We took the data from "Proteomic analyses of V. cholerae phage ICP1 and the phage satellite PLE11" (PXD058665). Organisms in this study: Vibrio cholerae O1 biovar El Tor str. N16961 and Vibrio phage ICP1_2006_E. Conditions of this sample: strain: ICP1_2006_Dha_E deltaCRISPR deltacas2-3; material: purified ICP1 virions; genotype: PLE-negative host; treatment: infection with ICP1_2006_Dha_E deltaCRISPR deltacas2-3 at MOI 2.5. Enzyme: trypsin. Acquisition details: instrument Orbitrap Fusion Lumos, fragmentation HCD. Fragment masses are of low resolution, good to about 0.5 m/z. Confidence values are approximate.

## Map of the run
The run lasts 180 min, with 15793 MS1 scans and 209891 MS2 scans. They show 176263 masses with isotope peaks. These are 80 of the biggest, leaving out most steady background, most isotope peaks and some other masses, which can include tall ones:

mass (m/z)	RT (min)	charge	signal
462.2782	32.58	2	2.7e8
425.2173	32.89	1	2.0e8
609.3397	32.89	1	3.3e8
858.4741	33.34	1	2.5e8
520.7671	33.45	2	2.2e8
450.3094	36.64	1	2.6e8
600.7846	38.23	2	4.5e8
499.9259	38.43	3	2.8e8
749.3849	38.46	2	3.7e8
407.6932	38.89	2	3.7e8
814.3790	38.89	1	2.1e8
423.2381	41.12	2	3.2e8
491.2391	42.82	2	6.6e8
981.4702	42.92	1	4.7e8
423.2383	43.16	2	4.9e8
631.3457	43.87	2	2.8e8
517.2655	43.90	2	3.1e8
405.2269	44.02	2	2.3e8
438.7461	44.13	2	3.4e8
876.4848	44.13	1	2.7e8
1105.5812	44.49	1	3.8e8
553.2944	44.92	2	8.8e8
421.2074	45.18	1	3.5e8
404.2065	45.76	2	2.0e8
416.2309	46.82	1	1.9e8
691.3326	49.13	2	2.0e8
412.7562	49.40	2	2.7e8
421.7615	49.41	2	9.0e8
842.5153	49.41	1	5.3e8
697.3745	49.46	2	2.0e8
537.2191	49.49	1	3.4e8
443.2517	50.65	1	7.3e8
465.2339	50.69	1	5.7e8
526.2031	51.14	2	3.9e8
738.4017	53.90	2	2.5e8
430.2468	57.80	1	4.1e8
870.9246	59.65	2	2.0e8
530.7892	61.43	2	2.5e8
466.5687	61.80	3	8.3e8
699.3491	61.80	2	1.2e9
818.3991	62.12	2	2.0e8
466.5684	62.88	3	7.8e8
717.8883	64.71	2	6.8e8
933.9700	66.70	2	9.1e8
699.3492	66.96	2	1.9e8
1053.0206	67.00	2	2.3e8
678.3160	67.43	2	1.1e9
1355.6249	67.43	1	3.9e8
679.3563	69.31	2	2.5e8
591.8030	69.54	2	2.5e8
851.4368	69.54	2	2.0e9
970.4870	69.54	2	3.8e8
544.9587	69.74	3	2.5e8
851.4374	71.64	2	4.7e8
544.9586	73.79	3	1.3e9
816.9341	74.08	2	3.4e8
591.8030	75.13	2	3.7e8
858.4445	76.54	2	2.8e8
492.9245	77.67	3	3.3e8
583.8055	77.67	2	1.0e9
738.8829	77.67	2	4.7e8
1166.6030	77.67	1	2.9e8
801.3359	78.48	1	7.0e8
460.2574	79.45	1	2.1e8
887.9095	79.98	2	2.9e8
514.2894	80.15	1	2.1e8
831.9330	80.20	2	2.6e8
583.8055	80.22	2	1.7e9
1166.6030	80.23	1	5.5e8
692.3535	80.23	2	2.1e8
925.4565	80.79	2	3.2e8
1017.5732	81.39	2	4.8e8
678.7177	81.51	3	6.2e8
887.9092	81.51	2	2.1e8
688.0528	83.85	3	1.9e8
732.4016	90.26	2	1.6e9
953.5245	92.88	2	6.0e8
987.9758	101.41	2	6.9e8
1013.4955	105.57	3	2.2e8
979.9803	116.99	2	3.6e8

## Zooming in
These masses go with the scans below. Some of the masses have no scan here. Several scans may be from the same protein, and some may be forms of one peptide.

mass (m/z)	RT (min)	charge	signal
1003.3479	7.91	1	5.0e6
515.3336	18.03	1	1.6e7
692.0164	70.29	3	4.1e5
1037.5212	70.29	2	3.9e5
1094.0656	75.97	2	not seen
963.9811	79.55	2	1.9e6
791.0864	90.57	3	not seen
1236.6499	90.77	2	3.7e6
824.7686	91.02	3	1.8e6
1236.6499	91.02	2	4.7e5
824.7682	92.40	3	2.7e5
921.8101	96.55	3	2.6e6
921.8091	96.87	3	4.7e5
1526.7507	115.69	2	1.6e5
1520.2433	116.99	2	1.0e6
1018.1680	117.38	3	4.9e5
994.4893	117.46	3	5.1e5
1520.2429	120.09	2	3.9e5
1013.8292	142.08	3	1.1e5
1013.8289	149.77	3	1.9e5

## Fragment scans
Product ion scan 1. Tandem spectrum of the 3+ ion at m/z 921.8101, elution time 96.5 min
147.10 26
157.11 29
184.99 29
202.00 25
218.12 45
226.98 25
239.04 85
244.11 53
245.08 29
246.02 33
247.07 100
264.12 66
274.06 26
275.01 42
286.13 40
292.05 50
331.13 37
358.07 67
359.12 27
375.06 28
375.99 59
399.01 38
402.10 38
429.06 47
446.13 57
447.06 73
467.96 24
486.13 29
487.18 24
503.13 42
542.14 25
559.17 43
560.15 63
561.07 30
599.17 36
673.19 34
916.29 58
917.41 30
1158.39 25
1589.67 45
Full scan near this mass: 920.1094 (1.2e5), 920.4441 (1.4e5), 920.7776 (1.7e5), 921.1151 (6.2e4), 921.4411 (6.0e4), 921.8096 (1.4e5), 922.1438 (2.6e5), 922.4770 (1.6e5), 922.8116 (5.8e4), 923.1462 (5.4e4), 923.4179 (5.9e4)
Fragment matches: y1 +K = 147.10 | y2 +A = 218.12 | y3 +L = 331.13 | y4 +A = 402.10 | y4(2+) = 202.00 | y5 +T = 503.13 | y9 = 916.29 | b2 +QY = 292.05 | b8(2+) = 467.96 | y5-NH3 = 486.13 | b2-H2O = 274.06 | b2-NH3 = 275.01 | b3-H2O = 375.06 | b3-NH3 = 375.99 | b4-H2O = 446.13 | b4-NH3 = 447.06 | b5-H2O = 559.17 | b5-NH3 = 560.15 | b6-NH3 = 673.19 | b10-NH3 = 1158.39 | a2 = 264.12 | b5-NH3 M+1 = 561.07 | y9 M+1 = 917.41
Assignment: QYTALLEDKILAEDEDGNEITALAK (0.90)

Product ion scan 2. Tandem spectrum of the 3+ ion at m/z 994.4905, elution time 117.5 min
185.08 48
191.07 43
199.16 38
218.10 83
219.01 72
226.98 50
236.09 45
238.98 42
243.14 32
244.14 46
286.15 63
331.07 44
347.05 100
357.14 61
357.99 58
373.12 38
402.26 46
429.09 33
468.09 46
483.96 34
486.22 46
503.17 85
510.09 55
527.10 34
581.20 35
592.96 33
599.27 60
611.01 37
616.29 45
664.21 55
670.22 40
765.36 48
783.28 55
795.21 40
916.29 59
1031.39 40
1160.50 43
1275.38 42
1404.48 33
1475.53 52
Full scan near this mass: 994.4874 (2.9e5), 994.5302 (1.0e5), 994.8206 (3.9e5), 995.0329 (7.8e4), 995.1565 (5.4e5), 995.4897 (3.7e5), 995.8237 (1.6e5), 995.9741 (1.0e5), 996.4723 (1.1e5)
Compared with scan 1, the neutral mass is about 218.04 Da heavier. The peaks in common include that scan's y2, y3, y4, y5 and y9. Shifted by that mass: scan 1's b2 to 510.09 (b4 here).
Fragment matches: y2 +AK = 218.10 | y3 +L = 331.07 | y4 +A = 402.26 | y5 +T = 503.17 | y6 +I = 616.29 | y7(2+) +E = 373.12 | y9 +GN = 916.29 | y10 +D = 1031.39 | y11 +E = 1160.50 | y13 +ED = 1404.48 | y14 +A = 1475.53 | b3 +DCQ = 347.05 | b4 +Y = 510.09 | b6-H2O = 664.21 | a2 = 191.07 | b5 or y17(3+) = 611.01 | b7 or y15(2+) = 795.21
Assignment: DCQYTALLEDKILAEDEDGNEITALAK (0.99)

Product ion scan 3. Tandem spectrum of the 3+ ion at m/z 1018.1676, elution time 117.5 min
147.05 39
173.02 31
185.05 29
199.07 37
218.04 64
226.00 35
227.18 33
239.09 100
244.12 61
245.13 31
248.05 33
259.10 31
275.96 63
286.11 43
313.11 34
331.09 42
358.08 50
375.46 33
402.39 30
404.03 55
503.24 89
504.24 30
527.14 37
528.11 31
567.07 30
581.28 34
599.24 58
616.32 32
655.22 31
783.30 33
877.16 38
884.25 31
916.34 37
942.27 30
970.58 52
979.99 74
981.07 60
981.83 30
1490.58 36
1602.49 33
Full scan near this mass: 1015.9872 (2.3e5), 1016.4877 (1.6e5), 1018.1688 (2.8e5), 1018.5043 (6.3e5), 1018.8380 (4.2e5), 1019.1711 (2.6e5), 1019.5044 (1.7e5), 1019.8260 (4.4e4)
Fragment matches: none
Assignment: none found

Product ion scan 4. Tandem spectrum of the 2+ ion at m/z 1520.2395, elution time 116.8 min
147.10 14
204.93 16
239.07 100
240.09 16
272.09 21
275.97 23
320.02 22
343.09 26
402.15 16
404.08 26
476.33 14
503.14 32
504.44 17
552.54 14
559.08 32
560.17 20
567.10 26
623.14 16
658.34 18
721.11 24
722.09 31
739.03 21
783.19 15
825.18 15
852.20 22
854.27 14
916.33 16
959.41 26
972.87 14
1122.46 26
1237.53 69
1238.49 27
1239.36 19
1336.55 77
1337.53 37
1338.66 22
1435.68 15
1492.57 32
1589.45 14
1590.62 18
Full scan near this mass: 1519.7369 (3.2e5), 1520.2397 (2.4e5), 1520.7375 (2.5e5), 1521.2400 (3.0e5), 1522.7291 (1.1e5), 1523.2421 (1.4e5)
Fragment matches: y1 +K = 147.10 | y4 +ALA = 402.15 | y5 +T = 503.14 | y9 = 916.33 | y18(2+) = 972.87 | b2 +DC[Carbamidomethyl] = 275.97 | b3 +Q = 404.08 | b4 +Y = 567.10 | b7 +TAL = 852.20 | b6-H2O = 721.11 | b6-NH3 = 722.09
Assignment: DC[Carbamidomethyl]QYTALLEDKILAEDEDGNEITALAK at M+1 (0.60); alternatively something else (0.40)

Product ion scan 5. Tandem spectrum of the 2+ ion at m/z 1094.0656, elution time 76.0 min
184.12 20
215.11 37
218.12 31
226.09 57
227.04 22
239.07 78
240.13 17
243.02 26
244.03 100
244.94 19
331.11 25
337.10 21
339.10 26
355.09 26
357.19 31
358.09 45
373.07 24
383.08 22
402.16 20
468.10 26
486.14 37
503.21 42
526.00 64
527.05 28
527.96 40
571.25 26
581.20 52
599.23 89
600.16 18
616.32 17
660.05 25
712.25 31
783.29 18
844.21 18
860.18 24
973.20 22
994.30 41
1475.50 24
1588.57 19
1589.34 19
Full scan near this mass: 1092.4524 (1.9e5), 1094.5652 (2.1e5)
Against scan 1, the neutral mass is about 576.29 Da lighter. The peaks in common include scan 1's y2, y3, y4 and y5.
Fragment matches: y2 +AK = 218.12 | y3 +L = 331.11 | y4 +A = 402.16 | y5 +T = 503.21 | y6 +I = 616.32 | y14 = 1475.50 | y15 +L = 1588.57 | y18(2+) +DKI = 973.20 | b2 +LE = 243.02 | b3 +D = 358.09 | b4 +K = 486.14 | b5 +I = 599.23 | b6 +L = 712.25 | b7 +A = 783.29 | b4-H2O = 468.10 | a2 = 215.11 | a5 = 571.25 | b5-H2O or y11(2+) = 581.20 | b5 M+1 = 600.16
Assignment: LEDKILAEDEDGNEITALAK (0.99)

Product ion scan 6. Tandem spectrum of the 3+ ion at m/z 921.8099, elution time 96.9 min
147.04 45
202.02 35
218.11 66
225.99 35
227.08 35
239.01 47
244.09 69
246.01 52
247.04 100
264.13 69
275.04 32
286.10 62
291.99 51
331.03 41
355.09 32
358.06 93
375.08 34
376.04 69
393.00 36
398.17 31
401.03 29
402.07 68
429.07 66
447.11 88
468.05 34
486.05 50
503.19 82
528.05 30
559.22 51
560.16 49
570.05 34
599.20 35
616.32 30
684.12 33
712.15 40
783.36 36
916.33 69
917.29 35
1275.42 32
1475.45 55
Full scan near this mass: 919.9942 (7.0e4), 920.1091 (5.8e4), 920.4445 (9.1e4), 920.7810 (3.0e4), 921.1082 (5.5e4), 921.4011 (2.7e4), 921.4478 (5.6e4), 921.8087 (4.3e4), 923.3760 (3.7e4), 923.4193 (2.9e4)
The same precursor as scan 1 and at about the same time. Shared peaks include that scan's b2, y1, y2, y3, y4, y5 and y9.
Fragment matches: y1 +K = 147.04 | y2 +A = 218.11 | y3 +L = 331.03 | y4 +A = 402.07 | y5 +T = 503.19 | y6 +I = 616.32 | y9 +GNE = 916.33 | y12 +DED = 1275.42 | y14 +AE = 1475.45 | b2 +QY = 291.99 | b3 +T = 393.00 | b7-H2O(2+) = 401.03 | y9 M+1 = 917.29
Assignment: QYTALLEDKILAEDEDGNEITALAK (0.90)

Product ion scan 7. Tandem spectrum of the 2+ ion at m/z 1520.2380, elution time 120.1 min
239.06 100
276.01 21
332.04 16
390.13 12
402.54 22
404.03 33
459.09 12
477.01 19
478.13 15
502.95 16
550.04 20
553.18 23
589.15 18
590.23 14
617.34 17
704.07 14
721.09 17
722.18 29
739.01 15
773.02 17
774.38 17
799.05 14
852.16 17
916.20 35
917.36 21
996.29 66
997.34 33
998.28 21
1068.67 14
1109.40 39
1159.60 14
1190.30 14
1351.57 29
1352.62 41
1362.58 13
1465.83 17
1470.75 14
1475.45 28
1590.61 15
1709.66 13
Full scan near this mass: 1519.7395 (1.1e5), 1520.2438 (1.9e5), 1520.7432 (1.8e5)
Fragment matches: y5 = 502.95 | y9 = 916.20 | y14 = 1475.45 | b2 +DC[Carbamidomethyl] = 276.01 | b3 +Q = 404.03 | b6 +YTA = 739.01 | b7 +L = 852.16 | b4-NH3 = 550.04 | b6-H2O = 721.09 | b6-NH3 = 722.18 | y9 M+1 = 917.36
Assignment: DC[Carbamidomethyl]QYTALLEDKILAEDEDGNEITALAK at M+1 (0.35); alternatively something else (0.65)

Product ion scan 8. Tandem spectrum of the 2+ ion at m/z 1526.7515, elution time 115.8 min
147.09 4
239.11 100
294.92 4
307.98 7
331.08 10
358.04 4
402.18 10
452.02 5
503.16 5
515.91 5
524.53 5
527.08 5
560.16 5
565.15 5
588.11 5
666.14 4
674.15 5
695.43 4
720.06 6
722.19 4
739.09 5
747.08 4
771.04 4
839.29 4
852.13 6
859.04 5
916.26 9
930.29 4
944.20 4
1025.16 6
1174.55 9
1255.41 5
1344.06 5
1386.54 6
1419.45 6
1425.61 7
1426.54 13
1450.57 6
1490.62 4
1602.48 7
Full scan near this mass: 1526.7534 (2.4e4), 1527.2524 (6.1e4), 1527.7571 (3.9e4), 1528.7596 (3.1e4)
Fragment matches: y1 +K = 147.09 | y3 +LA = 331.08 | y4 +A = 402.18 | y5 +T = 503.16 | y9 = 916.26 | y11 +E[Methyl]D = 1174.55 | y15 = 1602.48 | b6 = 739.09 | b7 +L = 852.13 | b12 = 1450.57 | b6-NH3 = 722.19
Assignment: DC[Carbamidomethyl]QYTALLEDKILAEDE[Methyl]DGNEITALAK (0.20); alternatively DC[Carbamidomethyl]QYTALLEDKILAEDED[Methyl]GNEITALAK (0.10); alternatively DC[Carbamidomethyl]QYTALLEDKILAEDEDGNE[Methyl]ITALAK (0.05); alternatively something else (0.65)
The fragments leave the site open.

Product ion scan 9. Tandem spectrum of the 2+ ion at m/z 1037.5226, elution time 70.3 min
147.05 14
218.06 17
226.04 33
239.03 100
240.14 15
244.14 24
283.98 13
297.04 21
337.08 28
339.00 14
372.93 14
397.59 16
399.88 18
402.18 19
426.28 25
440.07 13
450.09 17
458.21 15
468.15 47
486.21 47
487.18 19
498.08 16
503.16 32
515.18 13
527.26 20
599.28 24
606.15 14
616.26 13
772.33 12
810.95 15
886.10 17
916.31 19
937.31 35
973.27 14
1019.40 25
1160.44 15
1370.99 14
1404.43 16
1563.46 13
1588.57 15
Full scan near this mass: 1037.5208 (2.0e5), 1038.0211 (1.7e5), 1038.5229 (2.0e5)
Compared with scan 5, this peptide measures about 113.09 Da lighter. Shared peaks include scan 5's y2, y4, y5, y6 and y15. Shifted by that mass: that scan's b4 to 372.93 (b3 here), b5 to 486.21 (b4 here), b6 to 599.28 (b5 here).
Fragment matches: y1 +K = 147.05 | y2 +A = 218.06 | y4 +AL = 402.18 | y5 +T = 503.16 | y6 +I = 616.26 | y9 +GNE = 916.31 | y11 +ED = 1160.44 | y13 +ED = 1404.43 | y15 +LA = 1588.57 | b3 +EDK = 372.93 | b4 +I = 486.21 | b5 +L = 599.28 | b4-H2O = 468.15 | a4 = 458.21 | b4 M+1 = 487.18
Assignment: EDKILAEDEDGNEITALAK (0.99)

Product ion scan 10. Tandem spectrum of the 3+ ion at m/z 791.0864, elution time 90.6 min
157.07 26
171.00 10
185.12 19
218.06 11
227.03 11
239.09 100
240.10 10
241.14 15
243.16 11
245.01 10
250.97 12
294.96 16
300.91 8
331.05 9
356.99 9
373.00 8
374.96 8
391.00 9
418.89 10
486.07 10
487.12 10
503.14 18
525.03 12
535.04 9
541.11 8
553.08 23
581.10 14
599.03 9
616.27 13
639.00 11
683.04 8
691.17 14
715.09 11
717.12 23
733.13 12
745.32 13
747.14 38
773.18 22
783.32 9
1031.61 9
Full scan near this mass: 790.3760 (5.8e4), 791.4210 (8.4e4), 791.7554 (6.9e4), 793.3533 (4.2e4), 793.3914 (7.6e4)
Compared with scan 5, the neutral mass is about 184.12 Da heavier. Recurring here: scan 5's y2, y3, y5 and y6. Shifted by that mass: that scan's b5 to 783.32 (b7 here).
Fragment matches: y2 +AK = 218.06 | y3 +L = 331.05 | y5 +TA = 503.14 | y6 +I = 616.27 | y7 +E = 745.32 | y11(2+) = 581.10 | b2 +AL = 185.12 | b7 = 783.32 | a2 = 157.07
Assignment: ALLEDKILAEDEDGNEITALAK (0.90)

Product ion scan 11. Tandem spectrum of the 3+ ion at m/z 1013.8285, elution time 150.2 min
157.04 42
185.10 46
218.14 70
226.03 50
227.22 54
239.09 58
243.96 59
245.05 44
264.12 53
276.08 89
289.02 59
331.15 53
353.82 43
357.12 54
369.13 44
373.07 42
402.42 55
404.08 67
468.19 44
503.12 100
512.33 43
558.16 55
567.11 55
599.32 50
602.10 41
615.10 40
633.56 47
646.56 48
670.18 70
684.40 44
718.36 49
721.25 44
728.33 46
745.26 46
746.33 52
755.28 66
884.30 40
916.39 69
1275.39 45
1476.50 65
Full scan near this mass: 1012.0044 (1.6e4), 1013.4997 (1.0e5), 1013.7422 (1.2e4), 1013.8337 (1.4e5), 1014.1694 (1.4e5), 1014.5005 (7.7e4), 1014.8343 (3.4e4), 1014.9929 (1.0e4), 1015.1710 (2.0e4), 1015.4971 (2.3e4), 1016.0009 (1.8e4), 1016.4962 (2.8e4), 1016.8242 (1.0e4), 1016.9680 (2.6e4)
Fragment matches: y2 +AK = 218.14 | y3 +L = 331.15 | y4 +A = 402.42 | y5 +T = 503.12 | y7 +EI = 745.26 | y9 +GN = 916.39 | y12 +DED = 1275.39 | b2 +DC[Carbamidomethyl] = 276.08 | b3 +Q = 404.08 | b4 +Y = 567.11 | b6-H2O = 721.25
Assignment: DC[Carbamidomethyl]QYTALLEDKILAEDEDGNEITALAK at M+1 (0.85); alternatively something else (0.15)

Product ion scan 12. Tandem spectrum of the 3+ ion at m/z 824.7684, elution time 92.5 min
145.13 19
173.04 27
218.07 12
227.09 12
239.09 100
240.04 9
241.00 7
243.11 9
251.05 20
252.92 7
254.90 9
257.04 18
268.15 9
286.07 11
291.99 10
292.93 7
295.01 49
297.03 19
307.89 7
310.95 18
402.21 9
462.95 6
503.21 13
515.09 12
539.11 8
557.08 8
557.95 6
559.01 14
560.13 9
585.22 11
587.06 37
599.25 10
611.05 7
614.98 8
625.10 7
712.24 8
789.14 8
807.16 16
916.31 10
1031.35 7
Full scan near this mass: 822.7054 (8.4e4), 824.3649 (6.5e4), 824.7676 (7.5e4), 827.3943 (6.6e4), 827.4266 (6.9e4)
Against scan 10, the neutral mass is about 101.05 Da heavier. Recurring here: scan 10's y2 and y5. Moved by the same mass: scan 10's b2 to 286.07 (b3 here).
Fragment matches: y2 +AK = 218.07 | y4 +AL = 402.21 | y5 +T = 503.21 | y9 = 916.31 | y10 +D = 1031.35 | b2 +TA = 173.04 | b3 +L = 286.07 | b11(2+) = 599.25 | b15(2+) = 807.16 | b3-H2O = 268.15 | b6-H2O = 625.10 | b13-H2O(2+) = 712.24
Assignment: TALLEDKILAEDEDGNEITALAK (0.90)

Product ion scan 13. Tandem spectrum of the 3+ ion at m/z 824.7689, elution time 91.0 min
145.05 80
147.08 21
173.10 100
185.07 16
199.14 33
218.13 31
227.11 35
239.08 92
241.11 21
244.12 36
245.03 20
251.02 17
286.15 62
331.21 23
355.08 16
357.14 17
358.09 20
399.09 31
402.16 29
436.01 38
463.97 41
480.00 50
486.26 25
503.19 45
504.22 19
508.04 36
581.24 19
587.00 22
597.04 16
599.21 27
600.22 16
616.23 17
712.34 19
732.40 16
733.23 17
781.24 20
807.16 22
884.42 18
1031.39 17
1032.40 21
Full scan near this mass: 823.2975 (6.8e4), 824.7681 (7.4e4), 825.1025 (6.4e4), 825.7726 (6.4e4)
The same precursor as scan 12. The peaks in common include scan 12's b2, b3, b11(2+), y2, y4, y5 and y10.
Fragment matches: y1 +K = 147.08 | y2 +A = 218.13 | y3 +L = 331.21 | y4 +A = 402.16 | y5 +T = 503.19 | y6 +I = 616.23 | y10 = 1031.39 | y11(2+) +E = 581.24 | b2 +TA = 173.10 | b3 +L = 286.15 | b4 +L = 399.09 | b8 = 884.42 | b11(2+) +LAE = 599.21 | y5-NH3 = 486.26 | b13-H2O(2+) = 712.34 | a2 = 145.05 | y5 M+1 = 504.22
Assignment: TALLEDKILAEDEDGNEITALAK (0.99)

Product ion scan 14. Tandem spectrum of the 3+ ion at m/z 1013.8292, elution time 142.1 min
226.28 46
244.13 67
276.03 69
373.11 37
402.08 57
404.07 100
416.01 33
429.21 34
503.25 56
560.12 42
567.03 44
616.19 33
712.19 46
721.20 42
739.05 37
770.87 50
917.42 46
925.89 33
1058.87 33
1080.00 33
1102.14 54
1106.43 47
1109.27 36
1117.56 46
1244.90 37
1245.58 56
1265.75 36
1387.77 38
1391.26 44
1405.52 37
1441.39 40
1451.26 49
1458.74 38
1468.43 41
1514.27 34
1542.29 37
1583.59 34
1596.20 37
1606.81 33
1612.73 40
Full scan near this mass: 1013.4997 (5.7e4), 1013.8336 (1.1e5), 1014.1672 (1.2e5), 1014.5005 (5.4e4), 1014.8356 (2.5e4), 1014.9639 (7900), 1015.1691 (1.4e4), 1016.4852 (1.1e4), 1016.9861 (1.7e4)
Fragment matches: y4 = 402.08 | y5 +T = 503.25 | b2 +DC[Carbamidomethyl] = 276.03 | b3 +Q = 404.07 | b4 +Y = 567.03 | b6-H2O = 721.20
Assignment: DC[Carbamidomethyl]QYTALLEDKILAEDEDGNEITALAK at M+1 (0.50); alternatively DC[Carbamidomethyl]QYTALLEDKILAEDEDGN[Deamidated]EITALAK (0.35); alternatively something else (0.15)
Either deamidation, or the instrument picked a heavier isotope.

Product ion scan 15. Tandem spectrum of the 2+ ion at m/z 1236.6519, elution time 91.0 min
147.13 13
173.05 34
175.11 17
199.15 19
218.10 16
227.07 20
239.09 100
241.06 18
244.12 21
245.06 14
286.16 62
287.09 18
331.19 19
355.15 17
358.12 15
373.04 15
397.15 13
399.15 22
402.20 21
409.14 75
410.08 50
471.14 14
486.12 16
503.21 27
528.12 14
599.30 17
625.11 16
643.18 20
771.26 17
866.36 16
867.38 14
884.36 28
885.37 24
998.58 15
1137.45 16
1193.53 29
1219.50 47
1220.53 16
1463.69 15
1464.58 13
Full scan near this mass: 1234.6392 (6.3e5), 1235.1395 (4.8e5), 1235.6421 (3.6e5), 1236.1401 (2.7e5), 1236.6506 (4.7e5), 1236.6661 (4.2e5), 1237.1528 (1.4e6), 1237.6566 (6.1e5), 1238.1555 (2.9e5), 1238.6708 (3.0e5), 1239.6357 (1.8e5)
The same neutral mass as scan 13, at another charge and at about the same time. Shared peaks include that scan's b3, b4, b8, y1, y2, y3, y4 and y5.
Fragment matches: y1 +K = 147.13 | y2 +A = 218.10 | y3 +L = 331.19 | y4 +A = 402.20 | y5 +T = 503.21 | b2 +TA = 173.05 | b3 +L = 286.16 | b4 +L = 399.15 | b5 +E = 528.12 | b6 +D = 643.18 | b7 +K = 771.26 | b8 +I = 884.36 | y5-NH3 = 486.12 | b6-H2O = 625.11 | b8-H2O = 866.36 | y6-NH3 or b11(2+) = 599.30
Assignment: TALLEDKILAEDEDGNEITALAK (0.99)

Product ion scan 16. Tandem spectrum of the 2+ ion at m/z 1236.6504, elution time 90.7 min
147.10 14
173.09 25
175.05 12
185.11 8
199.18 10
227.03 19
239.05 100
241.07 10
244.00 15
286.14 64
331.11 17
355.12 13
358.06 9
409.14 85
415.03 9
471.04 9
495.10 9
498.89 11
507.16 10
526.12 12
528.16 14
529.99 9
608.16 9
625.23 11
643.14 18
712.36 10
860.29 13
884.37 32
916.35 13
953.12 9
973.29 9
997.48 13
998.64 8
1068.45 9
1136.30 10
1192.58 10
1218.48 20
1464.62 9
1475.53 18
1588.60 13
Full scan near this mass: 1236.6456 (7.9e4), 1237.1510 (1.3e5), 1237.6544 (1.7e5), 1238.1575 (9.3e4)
The same neutral mass as scan 13, at another charge and at about the same time. Recurring here: scan 13's b2, b3, b8, y1 and y3.
Fragment matches: y1 +K = 147.10 | y3 +LA = 331.11 | y9 = 916.35 | y14 = 1475.53 | y15 +L = 1588.60 | b2 +TA = 173.09 | b3 +L = 286.14 | b5 +LE = 528.16 | b6 +D = 643.14 | b8 +KI = 884.37 | b9 +L = 997.48 | b10 +A = 1068.45 | b6-H2O = 625.23 | b9 M+1 = 998.64
Assignment: TALLEDKILAEDEDGNEITALAK (0.90)

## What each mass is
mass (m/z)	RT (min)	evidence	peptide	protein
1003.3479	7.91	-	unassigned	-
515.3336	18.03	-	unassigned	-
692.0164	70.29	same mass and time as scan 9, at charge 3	EDKILAEDEDGNEITALAK	ORF122
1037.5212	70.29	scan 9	EDKILAEDEDGNEITALAK	ORF122
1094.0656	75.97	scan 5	LEDKILAEDEDGNEITALAK	ORF122
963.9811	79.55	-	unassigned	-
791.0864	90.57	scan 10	ALLEDKILAEDEDGNEITALAK	ORF122
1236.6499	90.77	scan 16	TALLEDKILAEDEDGNEITALAK	ORF122
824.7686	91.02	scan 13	TALLEDKILAEDEDGNEITALAK	ORF122
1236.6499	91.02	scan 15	TALLEDKILAEDEDGNEITALAK	ORF122
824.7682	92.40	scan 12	TALLEDKILAEDEDGNEITALAK	ORF122
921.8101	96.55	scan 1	QYTALLEDKILAEDEDGNEITALAK	ORF122
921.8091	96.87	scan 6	QYTALLEDKILAEDEDGNEITALAK	ORF122
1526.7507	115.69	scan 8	DC[Carbamidomethyl]QYTALLEDKILAEDE[Methyl]DGNEITALAK (only a guess)	ORF122, if the peptide is right
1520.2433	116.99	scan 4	DC[Carbamidomethyl]QYTALLEDKILAEDEDGNEITALAK at M+1 (uncertain)	ORF122, if the peptide is right
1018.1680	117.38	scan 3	unassigned	-
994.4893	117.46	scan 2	DCQYTALLEDKILAEDEDGNEITALAK	ORF122
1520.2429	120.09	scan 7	DC[Carbamidomethyl]QYTALLEDKILAEDEDGNEITALAK at M+1 (only a guess)	ORF122, if the peptide is right
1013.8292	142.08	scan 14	DC[Carbamidomethyl]QYTALLEDKILAEDEDGNEITALAK at M+1 (uncertain)	ORF122
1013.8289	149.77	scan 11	DC[Carbamidomethyl]QYTALLEDKILAEDEDGNEITALAK at M+1	ORF122

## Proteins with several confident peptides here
- Scans 1, 2, 5, 6, 9, 10, 11, 12, 13, 14, 15 and 16: 6 peptides of Putative major head protein (ORF122, F1D1E5, Vibrio phage ICP1). These scans cover residues 131-157 of its 339 residues. Scans 4, 7 and 8 may belong here too.